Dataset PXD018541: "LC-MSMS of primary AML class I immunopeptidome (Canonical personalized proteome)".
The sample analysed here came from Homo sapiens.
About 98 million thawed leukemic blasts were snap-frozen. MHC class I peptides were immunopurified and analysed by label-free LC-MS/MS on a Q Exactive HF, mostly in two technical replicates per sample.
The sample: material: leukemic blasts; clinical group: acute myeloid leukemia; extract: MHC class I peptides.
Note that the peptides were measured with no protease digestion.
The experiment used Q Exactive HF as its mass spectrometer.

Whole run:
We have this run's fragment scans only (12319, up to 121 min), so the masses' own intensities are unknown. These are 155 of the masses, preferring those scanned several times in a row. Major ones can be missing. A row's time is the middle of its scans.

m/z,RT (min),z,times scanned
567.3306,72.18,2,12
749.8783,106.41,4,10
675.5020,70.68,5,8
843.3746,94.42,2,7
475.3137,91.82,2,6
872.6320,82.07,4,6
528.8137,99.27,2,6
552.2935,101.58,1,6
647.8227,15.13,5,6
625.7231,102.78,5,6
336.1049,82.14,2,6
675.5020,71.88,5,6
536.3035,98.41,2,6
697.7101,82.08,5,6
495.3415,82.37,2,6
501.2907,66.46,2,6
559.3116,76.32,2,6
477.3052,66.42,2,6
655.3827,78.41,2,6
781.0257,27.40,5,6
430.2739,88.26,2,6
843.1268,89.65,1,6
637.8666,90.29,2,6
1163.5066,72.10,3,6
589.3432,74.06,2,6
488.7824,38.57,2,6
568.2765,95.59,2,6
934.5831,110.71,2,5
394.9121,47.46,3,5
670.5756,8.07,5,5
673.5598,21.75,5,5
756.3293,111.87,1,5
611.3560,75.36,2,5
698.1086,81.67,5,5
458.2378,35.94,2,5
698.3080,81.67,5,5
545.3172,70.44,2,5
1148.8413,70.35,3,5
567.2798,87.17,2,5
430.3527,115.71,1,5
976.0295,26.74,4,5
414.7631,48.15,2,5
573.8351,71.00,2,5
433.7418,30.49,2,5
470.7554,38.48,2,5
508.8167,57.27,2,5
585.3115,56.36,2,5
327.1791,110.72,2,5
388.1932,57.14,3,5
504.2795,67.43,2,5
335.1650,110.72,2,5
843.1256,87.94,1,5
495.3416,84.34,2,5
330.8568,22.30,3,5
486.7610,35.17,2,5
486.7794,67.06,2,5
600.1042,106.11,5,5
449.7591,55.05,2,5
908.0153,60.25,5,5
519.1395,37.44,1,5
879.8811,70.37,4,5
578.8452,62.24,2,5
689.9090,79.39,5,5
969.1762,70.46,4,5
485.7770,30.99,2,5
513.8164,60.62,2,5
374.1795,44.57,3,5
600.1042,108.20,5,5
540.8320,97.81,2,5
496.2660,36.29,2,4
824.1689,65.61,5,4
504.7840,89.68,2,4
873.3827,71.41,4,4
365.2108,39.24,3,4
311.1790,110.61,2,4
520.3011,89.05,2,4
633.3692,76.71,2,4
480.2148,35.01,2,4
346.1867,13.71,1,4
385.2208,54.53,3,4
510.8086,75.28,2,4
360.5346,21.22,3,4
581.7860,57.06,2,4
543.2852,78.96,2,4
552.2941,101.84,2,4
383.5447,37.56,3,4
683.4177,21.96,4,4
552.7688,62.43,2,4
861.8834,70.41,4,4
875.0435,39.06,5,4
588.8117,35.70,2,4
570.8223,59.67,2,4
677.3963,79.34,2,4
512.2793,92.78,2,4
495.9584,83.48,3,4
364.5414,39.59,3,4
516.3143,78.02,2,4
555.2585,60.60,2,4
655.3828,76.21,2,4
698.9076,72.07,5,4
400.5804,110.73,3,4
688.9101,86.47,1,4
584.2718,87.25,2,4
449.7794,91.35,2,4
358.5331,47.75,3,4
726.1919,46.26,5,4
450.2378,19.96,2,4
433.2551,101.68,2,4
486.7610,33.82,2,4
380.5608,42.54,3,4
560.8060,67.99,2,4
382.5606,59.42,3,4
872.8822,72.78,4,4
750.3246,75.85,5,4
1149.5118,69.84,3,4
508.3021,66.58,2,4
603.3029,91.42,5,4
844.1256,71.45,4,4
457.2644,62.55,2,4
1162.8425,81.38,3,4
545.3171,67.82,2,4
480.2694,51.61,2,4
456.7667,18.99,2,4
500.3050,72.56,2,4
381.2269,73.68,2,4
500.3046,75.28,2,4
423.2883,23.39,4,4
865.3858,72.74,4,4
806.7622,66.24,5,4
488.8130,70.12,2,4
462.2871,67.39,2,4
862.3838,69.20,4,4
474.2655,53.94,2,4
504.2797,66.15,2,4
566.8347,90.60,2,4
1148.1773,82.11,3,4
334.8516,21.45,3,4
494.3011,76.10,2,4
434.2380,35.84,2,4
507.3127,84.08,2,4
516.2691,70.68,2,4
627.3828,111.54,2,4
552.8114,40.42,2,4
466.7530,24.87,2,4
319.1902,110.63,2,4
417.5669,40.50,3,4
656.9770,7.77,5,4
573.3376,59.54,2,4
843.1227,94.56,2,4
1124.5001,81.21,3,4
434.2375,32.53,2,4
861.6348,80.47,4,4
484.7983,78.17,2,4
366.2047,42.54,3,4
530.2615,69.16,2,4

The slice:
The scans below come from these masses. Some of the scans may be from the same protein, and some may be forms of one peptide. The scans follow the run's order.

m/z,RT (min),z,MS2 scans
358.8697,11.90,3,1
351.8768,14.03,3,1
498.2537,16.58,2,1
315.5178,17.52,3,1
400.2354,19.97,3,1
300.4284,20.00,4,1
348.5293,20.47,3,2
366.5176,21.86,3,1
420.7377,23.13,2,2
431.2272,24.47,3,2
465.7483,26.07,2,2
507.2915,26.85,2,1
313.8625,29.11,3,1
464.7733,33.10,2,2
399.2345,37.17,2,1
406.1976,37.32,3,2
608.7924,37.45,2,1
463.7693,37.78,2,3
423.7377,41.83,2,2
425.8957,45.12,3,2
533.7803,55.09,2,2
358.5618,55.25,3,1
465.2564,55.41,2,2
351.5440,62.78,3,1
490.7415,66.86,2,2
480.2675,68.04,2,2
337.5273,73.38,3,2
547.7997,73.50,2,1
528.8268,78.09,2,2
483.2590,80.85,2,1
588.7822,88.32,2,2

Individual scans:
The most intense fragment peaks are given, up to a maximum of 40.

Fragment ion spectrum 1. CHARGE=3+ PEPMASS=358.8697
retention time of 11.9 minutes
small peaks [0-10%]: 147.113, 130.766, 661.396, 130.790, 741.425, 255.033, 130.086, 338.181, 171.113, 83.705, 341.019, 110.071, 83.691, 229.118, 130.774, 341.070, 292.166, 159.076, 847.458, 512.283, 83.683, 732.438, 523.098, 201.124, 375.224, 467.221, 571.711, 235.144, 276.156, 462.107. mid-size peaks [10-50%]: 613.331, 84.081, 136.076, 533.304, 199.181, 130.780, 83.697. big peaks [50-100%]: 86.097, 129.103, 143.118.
Fragment annotation: 147.113 is y1 +K, 276.156 is y2 +E, 375.224 is y3 +V, 512.283 is y4 +H, 613.331 is y5 +T, 741.425 is y6 +K, 171.113 is b2 +AV, 129.103 is y1-H2O, 130.086 is y1-NH3, 143.118 is a2, 338.181 is int(THV), 84.081 is imm K-NH3, 110.071 is imm H, 136.076 is imm Y
Peptide call: AVYKTHVEK, probability 0.99

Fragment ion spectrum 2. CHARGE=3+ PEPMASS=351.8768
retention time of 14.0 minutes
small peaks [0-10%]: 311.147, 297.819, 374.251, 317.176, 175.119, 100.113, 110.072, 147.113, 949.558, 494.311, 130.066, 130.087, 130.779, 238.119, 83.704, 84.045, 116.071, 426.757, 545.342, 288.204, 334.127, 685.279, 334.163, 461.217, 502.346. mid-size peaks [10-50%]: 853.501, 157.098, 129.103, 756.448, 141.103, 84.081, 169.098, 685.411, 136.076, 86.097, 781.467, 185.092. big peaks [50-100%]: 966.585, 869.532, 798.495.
Fragment annotation: 288.204 is y2 +RL, 545.342 is y4 +KE, 798.495 is y6 +PR, 869.532 is y7 +A, 966.585 is y8 +P, 185.092 is b2 +SP, 781.467 is y6-NH3, 426.757 is y7-NH3^2+, 949.558 is y8-NH3, 238.119 is b3-H2O, 157.098 is a2, 141.103 is int(PA-CO), 169.098 is int(PA), 84.045 is imm E-H2O, 84.081 is imm K-NH3, 86.097 is imm L/I
Peptide call: SPAPRKERL, probability 0.95

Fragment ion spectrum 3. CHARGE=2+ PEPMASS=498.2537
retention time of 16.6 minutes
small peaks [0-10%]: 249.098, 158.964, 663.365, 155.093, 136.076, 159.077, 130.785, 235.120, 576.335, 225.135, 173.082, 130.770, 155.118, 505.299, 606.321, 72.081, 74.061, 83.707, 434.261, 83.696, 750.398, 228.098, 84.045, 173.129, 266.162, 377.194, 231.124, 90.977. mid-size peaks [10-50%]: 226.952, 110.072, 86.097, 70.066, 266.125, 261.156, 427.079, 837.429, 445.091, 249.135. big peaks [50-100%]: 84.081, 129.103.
Fragment annotation: 434.261 is y4, 505.299 is y5 +A, 576.335 is y6 +A, 663.365 is y7 +S, 750.398 is y8 +S, 837.429 is y9 +S, 159.077 is b2 +GT, 129.103 is y1-H2O, 228.098 is b3-H2O, 74.061 is imm T, 84.081 is imm K-NH3, 86.097 is imm L/I
Peptide call: GTSSSAASSLK, probability 0.99

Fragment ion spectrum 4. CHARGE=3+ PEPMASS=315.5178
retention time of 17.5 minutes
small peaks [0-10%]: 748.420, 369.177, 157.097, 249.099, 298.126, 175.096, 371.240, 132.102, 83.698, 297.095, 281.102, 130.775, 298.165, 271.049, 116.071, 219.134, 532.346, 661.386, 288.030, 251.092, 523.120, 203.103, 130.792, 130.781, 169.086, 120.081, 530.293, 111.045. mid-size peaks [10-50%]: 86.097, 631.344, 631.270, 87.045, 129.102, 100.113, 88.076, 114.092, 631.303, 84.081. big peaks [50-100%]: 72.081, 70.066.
Fragment annotation: 132.102 is y1 +L, 219.134 is y2 +S, 532.346 is y5 +GKK, 661.386 is y6 +E, 748.420 is y7 +S, 114.092 is y1-H2O, 70.066 is imm P, 72.081 is imm V, 84.081 is imm K-NH3, 86.097 is imm L/I
Peptide call: VPSEGKKSL, probability 0.99

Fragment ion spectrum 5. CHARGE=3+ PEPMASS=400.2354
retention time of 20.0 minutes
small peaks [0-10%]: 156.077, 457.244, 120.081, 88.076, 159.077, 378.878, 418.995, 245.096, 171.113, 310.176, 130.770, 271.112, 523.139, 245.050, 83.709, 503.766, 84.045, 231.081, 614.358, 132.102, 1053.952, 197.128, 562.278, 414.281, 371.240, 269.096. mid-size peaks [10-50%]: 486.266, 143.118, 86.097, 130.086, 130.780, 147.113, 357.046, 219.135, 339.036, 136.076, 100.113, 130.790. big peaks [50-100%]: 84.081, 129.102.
Fragment annotation: 147.113 is y1 +K, 310.176 is y2 +Y, 457.244 is y3 +F, 371.240 is b3 +RTI, 486.266 is b4 +D, 614.358 is b5 +K, 129.102 is y1-H2O, 130.086 is y1-NH3, 84.081 is imm K-NH3, 86.097 is imm L/I, 120.081 is imm F, 136.076 is imm Y
Peptide call: RTIDKKFYK, probability 0.99

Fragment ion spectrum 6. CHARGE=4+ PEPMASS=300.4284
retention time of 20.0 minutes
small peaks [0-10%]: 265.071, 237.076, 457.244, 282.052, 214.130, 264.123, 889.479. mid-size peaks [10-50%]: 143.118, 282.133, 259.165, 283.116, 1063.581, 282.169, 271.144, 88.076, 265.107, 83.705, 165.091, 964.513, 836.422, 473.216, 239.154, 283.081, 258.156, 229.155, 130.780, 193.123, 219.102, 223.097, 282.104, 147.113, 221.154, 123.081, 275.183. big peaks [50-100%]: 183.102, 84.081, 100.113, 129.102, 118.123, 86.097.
Fragment annotation: 147.113 is y1 +K, 457.244 is y3 +FY, 258.156 is b2 +RT, 129.102 is y1-H2O, 84.081 is imm K-NH3, 86.097 is imm L/I
Peptide call: RTIDKKFYK, probability 0.90

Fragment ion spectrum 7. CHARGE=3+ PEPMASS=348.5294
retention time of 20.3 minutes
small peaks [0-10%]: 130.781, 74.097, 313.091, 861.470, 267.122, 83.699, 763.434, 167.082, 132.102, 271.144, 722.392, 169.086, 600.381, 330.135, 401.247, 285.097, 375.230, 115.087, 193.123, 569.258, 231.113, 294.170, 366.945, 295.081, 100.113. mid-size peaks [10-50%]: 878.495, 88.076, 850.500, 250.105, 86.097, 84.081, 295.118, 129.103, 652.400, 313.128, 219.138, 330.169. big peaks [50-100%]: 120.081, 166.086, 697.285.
Fragment annotation: 166.086 is y1 +F, 652.400 is b6, 375.230 is b7^2+ +P, 878.495 is b8 +E, 861.470 is b8-NH3, 850.500 is a8, 84.081 is imm K-NH3, 120.081 is imm F
Peptide call: RPRKGGPEF, probability 0.90

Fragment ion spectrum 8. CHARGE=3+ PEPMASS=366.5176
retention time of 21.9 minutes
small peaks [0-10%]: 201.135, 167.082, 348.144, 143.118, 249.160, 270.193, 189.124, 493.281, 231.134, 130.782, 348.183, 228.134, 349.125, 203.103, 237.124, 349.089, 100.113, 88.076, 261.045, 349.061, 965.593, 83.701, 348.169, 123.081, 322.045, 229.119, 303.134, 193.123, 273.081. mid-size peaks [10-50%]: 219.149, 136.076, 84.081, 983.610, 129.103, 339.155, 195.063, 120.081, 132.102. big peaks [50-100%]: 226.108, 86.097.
Fragment annotation: 228.134 is y2-H2O, 229.119 is y2-NH3, 249.160 is a2, 86.097 is imm L/I, 136.076 is imm Y
Peptide call: IYTEHAHQV, probability 0.60

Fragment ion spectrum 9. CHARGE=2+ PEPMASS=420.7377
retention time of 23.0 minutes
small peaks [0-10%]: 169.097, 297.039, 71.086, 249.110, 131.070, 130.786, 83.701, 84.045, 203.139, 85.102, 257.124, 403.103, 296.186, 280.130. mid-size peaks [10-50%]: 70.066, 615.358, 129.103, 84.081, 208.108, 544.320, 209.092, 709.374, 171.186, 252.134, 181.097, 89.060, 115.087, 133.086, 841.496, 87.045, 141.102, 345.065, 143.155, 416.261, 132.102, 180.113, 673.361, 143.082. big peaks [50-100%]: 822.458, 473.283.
Fragment annotation: 132.102 is y1 +L, 203.139 is y2 +A, 416.261 is y4 +GR, 473.283 is y5 +G, 544.320 is y6 +A, 615.358 is y7 +A, 709.374 is b8, 208.108 is b2-H2O, 209.092 is b2-NH3, 280.130 is b3-NH3, 115.087 is int(AA-CO), 141.102 is int(PA-CO), 143.082 is int(AA), 169.097 is int(PA), 257.124 is int(AAGG), 70.066 is imm P, 84.045 is imm Q-NH3
Peptide call: QPAAGGRAL, probability 0.90 / QPAAGGARI, probability 0.10

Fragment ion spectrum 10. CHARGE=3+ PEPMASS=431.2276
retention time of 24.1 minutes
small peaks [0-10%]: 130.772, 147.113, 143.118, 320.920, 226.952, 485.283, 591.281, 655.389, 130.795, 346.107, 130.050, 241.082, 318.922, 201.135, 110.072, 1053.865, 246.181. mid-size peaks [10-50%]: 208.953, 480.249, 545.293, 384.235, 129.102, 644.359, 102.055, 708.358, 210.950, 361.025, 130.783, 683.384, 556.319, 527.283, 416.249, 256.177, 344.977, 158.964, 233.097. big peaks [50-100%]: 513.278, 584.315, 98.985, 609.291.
Fragment annotation: 147.113 is y1 +K, 246.181 is y2 +V, 480.249 is y4 +SM(ox), 609.291 is y5 +E, 708.358 is y6 +V, 256.177 is b2 +RV, 384.235 is b3 +Q, 513.278 is b4 +E, 584.315 is b5 +A, 683.384 is b6 +V, 129.102 is y1-H2O, 416.249 is y4-CH4SO, 545.293 is y5-CH4SO, 591.281 is y5-H2O, 644.359 is y6-CH4SO, 485.283 is a4, 556.319 is a5, 655.389 is a6, 102.055 is imm E
Peptide call: RVQEAVESM(ox)VK, probability 0.99

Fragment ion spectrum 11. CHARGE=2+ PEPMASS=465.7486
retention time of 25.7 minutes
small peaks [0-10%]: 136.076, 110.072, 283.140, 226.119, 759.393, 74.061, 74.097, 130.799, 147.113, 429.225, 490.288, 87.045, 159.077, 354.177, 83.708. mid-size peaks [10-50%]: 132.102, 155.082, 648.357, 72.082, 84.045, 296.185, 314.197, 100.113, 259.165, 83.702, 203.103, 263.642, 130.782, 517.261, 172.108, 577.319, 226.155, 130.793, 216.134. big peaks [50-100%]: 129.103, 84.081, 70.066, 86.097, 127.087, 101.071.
Fragment annotation: 132.102 is y1 +L, 490.288 is y4 +KTE, 577.319 is y5 +S, 648.357 is y6 +A, 155.082 is b2 +GP, 283.140 is b3 +Q, 354.177 is b4 +A, 759.393 is y7-NH3, 127.087 is a2, 70.066 is imm P, 74.061 is imm T, 84.045 is imm E-H2O, 84.081 is imm K-NH3, 86.097 is imm L/I, 101.071 is imm Q
Peptide call: GPQASKTEL, probability 0.99

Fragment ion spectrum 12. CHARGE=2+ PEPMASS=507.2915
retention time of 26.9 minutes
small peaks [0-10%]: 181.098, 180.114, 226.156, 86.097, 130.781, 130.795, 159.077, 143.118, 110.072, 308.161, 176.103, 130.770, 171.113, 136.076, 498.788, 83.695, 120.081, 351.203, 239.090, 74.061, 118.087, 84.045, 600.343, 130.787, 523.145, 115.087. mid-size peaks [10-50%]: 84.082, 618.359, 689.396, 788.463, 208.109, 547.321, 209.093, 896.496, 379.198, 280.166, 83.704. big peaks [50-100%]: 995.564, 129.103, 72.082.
Fragment annotation: 118.087 is y1 +V, 547.321 is y5, 618.359 is y6 +A, 689.396 is y7 +A, 788.463 is y8 +V, 896.496 is b9, 171.113 is y2-H2O, 600.343 is y6-H2O, 208.109 is b2-H2O, 209.093 is b2-NH3, 308.161 is b3-NH3, 379.198 is b4-NH3, 72.082 is imm V, 74.061 is imm T, 84.045 is imm Q-NH3
Peptide call: QPVAATRTAV, probability 0.99

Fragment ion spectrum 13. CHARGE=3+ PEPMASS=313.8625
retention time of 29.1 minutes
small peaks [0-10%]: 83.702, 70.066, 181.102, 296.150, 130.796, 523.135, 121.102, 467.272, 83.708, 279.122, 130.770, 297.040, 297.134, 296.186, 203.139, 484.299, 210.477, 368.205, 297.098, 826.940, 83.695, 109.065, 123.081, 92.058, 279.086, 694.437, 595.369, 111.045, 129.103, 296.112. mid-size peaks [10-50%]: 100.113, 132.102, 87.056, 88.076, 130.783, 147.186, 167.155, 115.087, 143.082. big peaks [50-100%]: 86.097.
Fragment annotation: 132.102 is y1 +L, 203.139 is y2 +A, 368.205 is b3 +NPR, 467.272 is b4 +V, 595.369 is b5 +K, 87.056 is a1, 115.087 is int(AA-CO), 143.082 is int(AA), 70.066 is imm P, 86.097 is imm L/I
Peptide call: NPRVKAAAL, probability 0.99

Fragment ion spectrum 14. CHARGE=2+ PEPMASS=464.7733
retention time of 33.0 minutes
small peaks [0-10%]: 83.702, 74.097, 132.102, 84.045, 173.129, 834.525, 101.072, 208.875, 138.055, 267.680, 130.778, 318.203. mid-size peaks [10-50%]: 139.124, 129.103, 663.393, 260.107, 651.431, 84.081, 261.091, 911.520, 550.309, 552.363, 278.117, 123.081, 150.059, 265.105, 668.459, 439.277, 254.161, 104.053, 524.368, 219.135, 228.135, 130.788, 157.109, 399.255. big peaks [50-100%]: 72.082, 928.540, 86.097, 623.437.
Fragment annotation: 150.059 is y1 +M, 278.117 is y2 +Q, 254.161 is b2 +RP, 439.277 is b4 +GK, 552.363 is b5 +I, 651.431 is b6 +V, 260.107 is y2-H2O, 261.091 is y2-NH3, 267.680 is b5-H2O^2+, 524.368 is a5, 623.437 is a6, 928.540 is prec, 72.082 is imm V, 84.045 is imm Q-NH3, 84.081 is imm K-NH3, 86.097 is imm L/I, 101.072 is imm Q, 104.053 is imm M
Peptide call: RPGKIVQM, probability 0.99

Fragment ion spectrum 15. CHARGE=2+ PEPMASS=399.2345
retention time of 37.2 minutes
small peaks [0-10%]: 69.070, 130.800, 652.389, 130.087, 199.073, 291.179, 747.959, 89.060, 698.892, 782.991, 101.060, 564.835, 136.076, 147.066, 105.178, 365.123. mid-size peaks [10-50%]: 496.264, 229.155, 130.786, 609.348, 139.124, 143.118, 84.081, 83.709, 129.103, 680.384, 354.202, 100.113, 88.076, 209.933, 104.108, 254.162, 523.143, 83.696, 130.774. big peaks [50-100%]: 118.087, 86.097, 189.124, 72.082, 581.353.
Fragment annotation: 118.087 is y1 +V, 189.124 is y2 +A, 254.162 is b2 +RP, 496.264 is b5 +GQG, 609.348 is b6 +I, 680.384 is b7 +A, 581.353 is a6, 652.389 is a7, 72.082 is imm V, 86.097 is imm L/I
Peptide call: RPGQGIAV, probability 0.95

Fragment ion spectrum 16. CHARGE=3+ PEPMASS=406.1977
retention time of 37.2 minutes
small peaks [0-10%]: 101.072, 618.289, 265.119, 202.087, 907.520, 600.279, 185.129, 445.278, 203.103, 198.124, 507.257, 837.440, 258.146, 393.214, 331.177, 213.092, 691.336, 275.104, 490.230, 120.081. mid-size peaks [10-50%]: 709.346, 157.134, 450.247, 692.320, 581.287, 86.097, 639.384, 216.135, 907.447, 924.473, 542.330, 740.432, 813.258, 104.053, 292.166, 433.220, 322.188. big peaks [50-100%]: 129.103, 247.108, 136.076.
Fragment annotation: 322.188 is y2 +RF, 450.247 is y3 +Q, 581.287 is y4 +M, 709.346 is y5 +Q, 837.440 is y6 +K, 924.473 is y7 +S, 433.220 is y3-NH3, 692.320 is y5-NH3, 907.447 is y7-NH3, 275.104 is b2-H2O, 490.230 is b4-H2O, 618.289 is b5-H2O, 265.119 is a2, 198.124 is int(SK-H2O), 216.135 is int(SK), 507.257 is int(YSKQ), 101.072 is imm Q, 104.053 is imm M, 120.081 is imm F, 136.076 is imm Y
Peptide call: EYSKQMQRF, probability 0.99

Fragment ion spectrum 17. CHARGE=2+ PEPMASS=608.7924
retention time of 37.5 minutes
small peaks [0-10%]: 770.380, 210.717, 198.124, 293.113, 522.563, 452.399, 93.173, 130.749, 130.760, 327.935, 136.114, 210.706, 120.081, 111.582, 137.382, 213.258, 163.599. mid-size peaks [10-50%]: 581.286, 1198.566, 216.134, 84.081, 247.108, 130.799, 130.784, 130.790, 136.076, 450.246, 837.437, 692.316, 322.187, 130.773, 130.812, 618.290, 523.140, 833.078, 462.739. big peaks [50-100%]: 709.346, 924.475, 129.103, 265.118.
Same neutral mass as scan 16, at another charge and at about the same time. The peaks in common include that scan's y2, y3, y4, y5, y6 and y7.
Fragment annotation: 322.187 is y2 +RF, 450.246 is y3 +Q, 581.286 is y4 +M, 709.346 is y5 +Q, 837.437 is y6 +K, 924.475 is y7 +S, 462.739 is y7^2+, 293.113 is b2 +EY, 692.316 is y5-NH3, 618.290 is b5-H2O, 265.118 is a2, 198.124 is int(SK-H2O), 216.134 is int(SK), 84.081 is imm K-NH3, 120.081 is imm F, 136.076 is imm Y
Peptide call: EYSKQMQRF, probability 0.99

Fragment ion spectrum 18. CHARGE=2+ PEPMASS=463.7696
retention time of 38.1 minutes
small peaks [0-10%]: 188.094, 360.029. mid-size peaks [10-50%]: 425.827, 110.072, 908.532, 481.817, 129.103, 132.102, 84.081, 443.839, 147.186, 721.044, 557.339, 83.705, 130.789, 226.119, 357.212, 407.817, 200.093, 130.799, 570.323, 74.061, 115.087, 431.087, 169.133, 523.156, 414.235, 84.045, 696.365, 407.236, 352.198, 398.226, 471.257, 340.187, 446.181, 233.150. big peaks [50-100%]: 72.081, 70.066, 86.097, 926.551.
Fragment annotation: 132.102 is y1 +L, 357.212 is b4, 471.257 is b5 +N, 570.323 is b6 +V, 129.103 is a2, 226.119 is int(AGP), 414.235 is int(VLSN), 70.066 is imm P, 72.081 is imm V, 86.097 is imm L/I
Peptide call: GVLSNVAGPL, probability 0.50

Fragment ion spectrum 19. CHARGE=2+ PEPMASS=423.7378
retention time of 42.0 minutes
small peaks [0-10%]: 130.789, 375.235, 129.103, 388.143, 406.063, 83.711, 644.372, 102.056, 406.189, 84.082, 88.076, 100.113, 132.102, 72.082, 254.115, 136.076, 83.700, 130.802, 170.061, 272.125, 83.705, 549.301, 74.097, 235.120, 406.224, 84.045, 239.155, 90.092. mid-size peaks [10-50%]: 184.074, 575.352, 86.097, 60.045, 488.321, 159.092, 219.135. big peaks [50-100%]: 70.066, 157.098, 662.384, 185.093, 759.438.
Fragment annotation: 132.102 is y1 +L, 219.135 is y2 +S, 375.235 is y3 +R, 488.321 is y4 +I, 575.352 is y5 +S, 662.384 is y6 +S, 759.438 is y7 +P, 185.093 is b2 +SP, 272.125 is b3 +S, 644.372 is y6-H2O, 254.115 is b3-H2O, 60.045 is a1, 157.098 is a2, 70.066 is imm P, 86.097 is imm L/I
Peptide call: SPSSIRSL, probability 0.99

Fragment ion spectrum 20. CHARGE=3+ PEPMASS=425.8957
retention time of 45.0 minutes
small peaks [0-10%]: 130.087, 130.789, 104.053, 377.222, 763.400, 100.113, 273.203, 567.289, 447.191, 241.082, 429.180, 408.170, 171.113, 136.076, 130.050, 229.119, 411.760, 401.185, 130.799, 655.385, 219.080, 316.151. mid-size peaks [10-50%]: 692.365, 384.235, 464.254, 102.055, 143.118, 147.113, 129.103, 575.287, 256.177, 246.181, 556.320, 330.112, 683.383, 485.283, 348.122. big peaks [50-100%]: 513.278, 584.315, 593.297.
Compared with scan 10, the neutral mass is about 16.00 Da lighter. Recurring here: scan 10's b2, b3, b4, b5, b6, y1 and y2. Moved by the same mass: that scan's y4 to 464.254, y5 to 593.297, y6 to 692.365.
Fragment annotation: 147.113 is y1 +K, 246.181 is y2 +V, 377.222 is y3 +M, 464.254 is y4 +S, 593.297 is y5 +E, 692.365 is y6 +V, 763.400 is y7 +A, 256.177 is b2 +RV, 384.235 is b3 +Q, 513.278 is b4 +E, 584.315 is b5 +A, 683.383 is b6 +V, 129.103 is y1-H2O, 130.087 is y1-NH3, 575.287 is y5-H2O, 567.289 is b5-NH3, 485.283 is a4, 556.320 is a5, 655.385 is a6, 143.118 is int(AV-CO), 171.113 is int(AV), 219.080 is int(SM), 229.119 is int(VE), 316.151 is int(VES), 330.112 is int(ESM-H2O), 348.122 is int(ESM), 447.191 is int(VESM), 102.055 is imm E, 104.053 is imm M
Peptide call: RVQEAVESMVK, probability 0.99

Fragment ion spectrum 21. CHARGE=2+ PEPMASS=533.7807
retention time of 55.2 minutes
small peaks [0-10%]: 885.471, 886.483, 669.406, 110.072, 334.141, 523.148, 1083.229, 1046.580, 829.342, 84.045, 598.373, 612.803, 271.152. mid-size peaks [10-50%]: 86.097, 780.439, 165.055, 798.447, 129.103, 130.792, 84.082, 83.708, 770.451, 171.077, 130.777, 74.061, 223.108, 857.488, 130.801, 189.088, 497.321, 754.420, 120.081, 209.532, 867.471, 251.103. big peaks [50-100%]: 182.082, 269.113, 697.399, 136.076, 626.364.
Fragment annotation: 182.082 is y1 +Y, 269.113 is y2 +S, 271.152 is b2 +NR, 497.321 is b4 +LL, 626.364 is b5 +E, 697.399 is b6 +A, 798.447 is b7 +T, 251.103 is y2-H2O, 780.439 is b7-H2O, 867.471 is b8-H2O, 669.406 is a6, 770.451 is a7, 171.077 is int(TS-H2O), 189.088 is int(TS), 74.061 is imm T, 84.045 is imm E-H2O, 86.097 is imm L/I, 136.076 is imm Y
Peptide call: NRLLEATSY, probability 0.99

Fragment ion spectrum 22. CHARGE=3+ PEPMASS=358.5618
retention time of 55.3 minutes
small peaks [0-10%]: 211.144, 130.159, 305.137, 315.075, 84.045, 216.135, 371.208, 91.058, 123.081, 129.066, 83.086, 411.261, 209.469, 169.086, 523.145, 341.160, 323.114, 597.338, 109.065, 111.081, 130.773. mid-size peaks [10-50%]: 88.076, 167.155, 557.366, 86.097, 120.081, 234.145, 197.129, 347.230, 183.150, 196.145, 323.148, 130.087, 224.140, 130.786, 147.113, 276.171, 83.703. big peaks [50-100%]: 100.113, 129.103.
Fragment annotation: 147.113 is y1 +K, 234.145 is y2 +S, 347.230 is y3 +I, 557.366 is y5 +PI, 129.103 is y1-H2O, 130.087 is y1-NH3, 216.135 is y2-H2O, 224.140 is b2-H2O, 371.208 is b3-H2O, 597.338 is b5-NH3, 411.261 is int(PIIS), 84.045 is imm Q-NH3, 86.097 is imm L/I, 120.081 is imm F
Peptide call: QIFKPIISK, probability 0.99

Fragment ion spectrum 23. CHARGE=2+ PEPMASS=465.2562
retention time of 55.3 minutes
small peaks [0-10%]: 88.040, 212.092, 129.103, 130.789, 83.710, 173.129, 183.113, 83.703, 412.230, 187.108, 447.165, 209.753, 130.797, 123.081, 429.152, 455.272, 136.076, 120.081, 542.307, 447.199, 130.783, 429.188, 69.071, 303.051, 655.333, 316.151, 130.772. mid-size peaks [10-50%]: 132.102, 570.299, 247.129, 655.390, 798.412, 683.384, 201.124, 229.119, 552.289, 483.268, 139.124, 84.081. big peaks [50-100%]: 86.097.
Fragment annotation: 132.102 is y1 +L, 247.129 is y2 +D, 412.230 is b4, 483.268 is b5 +A, 570.299 is b6 +S, 683.384 is b7 +I, 798.412 is b8 +D, 229.119 is y2-H2O, 552.289 is b6-H2O, 455.272 is a5, 542.307 is a6, 655.390 is a7, 173.129 is int(SI-CO), 183.113 is int(SI-H2O), 201.124 is int(SI), 316.151 is int(SID), 86.097 is imm L/I, 88.040 is imm D
Peptide call: RPSAASIDL, probability 0.99

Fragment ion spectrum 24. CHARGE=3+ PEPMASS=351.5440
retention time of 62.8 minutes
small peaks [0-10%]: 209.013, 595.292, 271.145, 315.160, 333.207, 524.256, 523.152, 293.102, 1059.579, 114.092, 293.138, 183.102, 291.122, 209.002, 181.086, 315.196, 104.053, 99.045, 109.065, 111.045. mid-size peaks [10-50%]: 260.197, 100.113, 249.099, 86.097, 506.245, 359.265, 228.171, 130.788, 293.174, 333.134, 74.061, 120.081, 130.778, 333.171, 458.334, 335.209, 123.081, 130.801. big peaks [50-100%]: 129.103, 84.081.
Fragment annotation: 260.197 is y2 +KL, 359.265 is y3 +V, 458.334 is y4 +V, 524.256 is b4, 595.292 is b5 +A, 114.092 is y1-H2O, 506.245 is b4-H2O, 74.061 is imm T, 84.081 is imm K-NH3, 86.097 is imm L/I, 104.053 is imm M
Peptide call: KYMTAVVKL, probability 0.99

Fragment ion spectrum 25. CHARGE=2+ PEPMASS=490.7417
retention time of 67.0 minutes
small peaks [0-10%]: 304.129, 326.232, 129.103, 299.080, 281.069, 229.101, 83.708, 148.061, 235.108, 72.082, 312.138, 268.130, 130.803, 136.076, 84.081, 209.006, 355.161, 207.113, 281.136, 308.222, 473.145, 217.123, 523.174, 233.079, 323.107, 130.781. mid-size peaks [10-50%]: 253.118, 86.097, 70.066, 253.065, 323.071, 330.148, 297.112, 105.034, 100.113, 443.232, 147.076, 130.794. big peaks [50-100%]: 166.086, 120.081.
Fragment annotation: 166.086 is y1 +F, 253.118 is y2 +S, 443.232 is b4, 235.108 is y2-H2O, 229.101 is int(PM), 312.138 is int(PMT-H2O), 330.148 is int(PMT), 70.066 is imm P, 86.097 is imm L/I, 120.081 is imm F
Peptide call: IPMTPTSSF, probability 0.80 / LPMADLSSF, probability 0.05

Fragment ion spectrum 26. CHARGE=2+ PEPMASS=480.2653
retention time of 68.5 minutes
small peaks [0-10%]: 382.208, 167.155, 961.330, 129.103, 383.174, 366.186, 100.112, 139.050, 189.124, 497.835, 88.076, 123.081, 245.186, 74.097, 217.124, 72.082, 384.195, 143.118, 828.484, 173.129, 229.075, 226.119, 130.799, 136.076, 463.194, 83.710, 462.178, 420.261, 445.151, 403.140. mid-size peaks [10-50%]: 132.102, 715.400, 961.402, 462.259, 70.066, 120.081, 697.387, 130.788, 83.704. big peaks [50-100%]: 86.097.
Fragment annotation: 132.102 is y1 +L, 697.387 is b7, 70.066 is imm P, 72.082 is imm V, 86.097 is imm L/I
Peptide call: KPVIDGSML, probability 0.90

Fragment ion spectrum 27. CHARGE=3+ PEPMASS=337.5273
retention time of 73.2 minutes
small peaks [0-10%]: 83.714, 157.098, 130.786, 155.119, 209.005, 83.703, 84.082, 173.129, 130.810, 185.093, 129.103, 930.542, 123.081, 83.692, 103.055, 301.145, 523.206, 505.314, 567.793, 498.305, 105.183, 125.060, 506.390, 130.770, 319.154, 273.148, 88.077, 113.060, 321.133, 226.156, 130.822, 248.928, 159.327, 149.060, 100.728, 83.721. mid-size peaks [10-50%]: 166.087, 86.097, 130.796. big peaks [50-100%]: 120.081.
Fragment annotation: 166.087 is y1 +F, 185.093 is b2 +SP, 157.098 is b3^2+ +K, 498.305 is b5 +GK, 226.156 is int(PK), 84.082 is imm K-NH3, 86.097 is imm L/I, 120.081 is imm F
Peptide call: SPKGKFSLF, probability 0.95

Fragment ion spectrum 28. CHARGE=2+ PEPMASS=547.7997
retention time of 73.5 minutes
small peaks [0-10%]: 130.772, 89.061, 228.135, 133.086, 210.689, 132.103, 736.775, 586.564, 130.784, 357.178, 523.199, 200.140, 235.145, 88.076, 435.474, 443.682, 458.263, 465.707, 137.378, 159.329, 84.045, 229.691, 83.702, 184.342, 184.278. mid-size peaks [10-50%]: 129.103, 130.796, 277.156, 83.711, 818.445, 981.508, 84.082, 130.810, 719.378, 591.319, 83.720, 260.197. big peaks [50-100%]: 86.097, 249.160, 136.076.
Fragment annotation: 132.103 is y1 +L, 260.197 is y2 +K, 591.319 is y5 +EMA, 719.378 is y6 +Q, 818.445 is y7 +V, 981.508 is y8 +Y, 277.156 is b2 +IY, 249.160 is a2, 200.140 is int(AK), 228.135 is int(VQ), 357.178 is int(VQE), 84.045 is imm E-H2O, 84.082 is imm K-NH3, 86.097 is imm L/I, 136.076 is imm Y
Peptide call: IYVQEMAKL, probability 0.95

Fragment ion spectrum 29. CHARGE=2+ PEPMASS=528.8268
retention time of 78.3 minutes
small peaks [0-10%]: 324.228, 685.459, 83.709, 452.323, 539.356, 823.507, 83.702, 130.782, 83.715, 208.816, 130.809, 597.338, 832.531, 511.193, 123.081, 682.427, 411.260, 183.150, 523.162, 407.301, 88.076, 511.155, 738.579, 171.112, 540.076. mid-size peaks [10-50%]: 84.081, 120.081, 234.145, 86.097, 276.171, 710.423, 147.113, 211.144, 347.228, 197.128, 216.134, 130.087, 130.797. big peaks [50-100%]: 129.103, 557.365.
Against scan 22, this peptide measures about 17.02 Da lighter. Shared peaks include that scan's y1, y2, y3 and y5.
Fragment annotation: 147.113 is y1 +K, 234.145 is y2 +S, 347.228 is y3 +I, 557.365 is y5 +PI, 685.459 is y6 +K, 832.531 is y7 +F, 597.338 is b5, 710.423 is b6 +I, 823.507 is b7 +I, 129.103 is y1-H2O, 130.087 is y1-NH3, 216.134 is y2-H2O, 539.356 is y5-H2O, 197.128 is a2, 682.427 is a6, 183.150 is int(PI-CO), 211.144 is int(PI), 276.171 is int(FK), 324.228 is int(PII), 411.260 is int(PIIS), 452.323 is int(KPII), 84.081 is imm K-NH3, 86.097 is imm L/I, 120.081 is imm F
Peptide call: (pyro)-QIFKPIISK, probability 0.99

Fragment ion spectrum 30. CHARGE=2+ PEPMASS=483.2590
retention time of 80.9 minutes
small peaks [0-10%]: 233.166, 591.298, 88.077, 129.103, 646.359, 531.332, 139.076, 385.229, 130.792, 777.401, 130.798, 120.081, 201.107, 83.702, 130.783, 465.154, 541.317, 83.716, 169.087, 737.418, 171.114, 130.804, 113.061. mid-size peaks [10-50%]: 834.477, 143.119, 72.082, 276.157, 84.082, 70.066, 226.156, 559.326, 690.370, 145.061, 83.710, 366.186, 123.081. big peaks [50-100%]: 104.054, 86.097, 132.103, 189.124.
Fragment annotation: 132.103 is y1 +L, 189.124 is y2 +G, 276.157 is y3 +S, 737.418 is y7, 834.477 is y8 +P, 591.298 is b5, 690.370 is b6 +V, 777.401 is b7 +S, 171.114 is y2-H2O, 201.107 is a2, 145.061 is int(SG), 226.156 is int(PK), 559.326 is int(PKFSV), 646.359 is int(PKFSVS), 70.066 is imm P, 72.082 is imm V, 84.082 is imm K-NH3, 86.097 is imm L/I, 104.054 is imm M, 120.081 is imm F
Peptide call: MPKFSVSGL, probability 0.99

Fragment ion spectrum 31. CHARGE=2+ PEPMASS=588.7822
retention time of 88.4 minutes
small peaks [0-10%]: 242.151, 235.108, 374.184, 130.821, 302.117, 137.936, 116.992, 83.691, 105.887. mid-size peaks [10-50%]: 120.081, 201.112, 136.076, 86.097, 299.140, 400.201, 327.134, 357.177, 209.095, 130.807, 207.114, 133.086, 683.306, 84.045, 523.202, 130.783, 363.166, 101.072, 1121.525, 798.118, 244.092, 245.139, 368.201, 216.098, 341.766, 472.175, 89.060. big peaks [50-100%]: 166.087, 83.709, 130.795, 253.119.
Fragment annotation: 166.087 is y1 +F, 253.119 is y2 +S, 327.134 is b2 +YY, 683.306 is b5 +LNE, 235.108 is y2-H2O, 363.166 is y3-H2O, 299.140 is a2, 216.098 is int(QS), 242.151 is int(IQ), 244.092 is int(NE), 357.177 is int(LNE), 84.045 is imm E-H2O, 86.097 is imm L/I, 101.072 is imm Q, 120.081 is imm F, 136.076 is imm Y
Peptide call: YYLNEIQSF, probability 0.99

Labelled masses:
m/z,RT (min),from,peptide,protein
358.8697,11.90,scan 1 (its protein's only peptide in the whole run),AVYKTHVEK,CASP4 (rests on one peptide)
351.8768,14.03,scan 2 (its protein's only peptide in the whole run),SPAPRKERL,UPF3A (rests on one peptide)
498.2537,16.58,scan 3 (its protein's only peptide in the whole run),GTSSSAASSLK,ARID1A (or a close relative) (rests on one peptide)
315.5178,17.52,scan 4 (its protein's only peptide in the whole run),VPSEGKKSL,NUSAP1 (rests on one peptide)
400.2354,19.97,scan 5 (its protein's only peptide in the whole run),RTIDKKFYK,WASHC4 (rests on one peptide)
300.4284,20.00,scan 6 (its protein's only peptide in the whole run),RTIDKKFYK,WASHC4 (rests on one peptide)
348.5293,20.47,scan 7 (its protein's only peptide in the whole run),RPRKGGPEF,ZDHHC7 (rests on one peptide)
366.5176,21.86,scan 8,IYTEHAHQV (uncertain),"WDR1, if the peptide is right"
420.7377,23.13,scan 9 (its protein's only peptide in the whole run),QPAAGGRAL,POLGARF (rests on one peptide)
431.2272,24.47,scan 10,RVQEAVESM(ox)VK,FAM136A
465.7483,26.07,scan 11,GPQASKTEL,MAST4
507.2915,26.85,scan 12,QPVAATRTAV,MPO
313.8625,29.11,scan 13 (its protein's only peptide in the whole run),NPRVKAAAL,SPTLC1 (rests on one peptide)
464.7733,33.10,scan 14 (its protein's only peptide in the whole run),RPGKIVQM,PPP1CB (rests on one peptide)
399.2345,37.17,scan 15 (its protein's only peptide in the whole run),RPGQGIAV,SLC38A10 (rests on one peptide)
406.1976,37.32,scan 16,EYSKQMQRF,HDAC2 (or a close relative)
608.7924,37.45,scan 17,EYSKQMQRF,HDAC2 (or a close relative)
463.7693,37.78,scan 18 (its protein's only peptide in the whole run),GVLSNVAGPL (only a guess),"TYSND1, if the peptide is right (rests on one peptide)"
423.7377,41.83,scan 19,SPSSIRSL,MCM5
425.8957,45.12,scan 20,RVQEAVESMVK,FAM136A
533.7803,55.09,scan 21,NRLLEATSY,KDM1A
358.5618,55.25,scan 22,QIFKPIISK,HDAC2
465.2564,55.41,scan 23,RPSAASIDL,PRAM1
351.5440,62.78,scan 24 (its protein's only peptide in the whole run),KYMTAVVKL,CYBA (rests on one peptide)
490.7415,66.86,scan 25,IPMTPTSSF (uncertain),"IRF2BP2, if the peptide is right"
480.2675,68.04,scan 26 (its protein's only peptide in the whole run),KPVIDGSML,MAP7D3 (rests on one peptide)
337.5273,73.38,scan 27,SPKGKFSLF,AHNAK
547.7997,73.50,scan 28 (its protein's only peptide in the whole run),IYVQEMAKL,MACROH2A1 (or a close relative) (rests on one peptide)
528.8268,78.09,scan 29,(pyro)-QIFKPIISK,HDAC2
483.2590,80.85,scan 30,MPKFSVSGL,AHNAK
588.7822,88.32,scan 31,YYLNEIQSF,SPATC1L

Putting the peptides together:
- Scans 16, 17, 22 and 29: 2 peptides of Histone deacetylase 2 (HDAC2, Q92769). These scans cover residues 87-95 and 240-248 of its 488 residues. 1 of the peptides could also come from a close relative.
- Scans 27 and 30: 2 peptides of Neuroblast differentiation-associated protein AHNAK (AHNAK, Q09666). These scans cover residues 3479-3487 and 5763-5771 of its 5890 residues.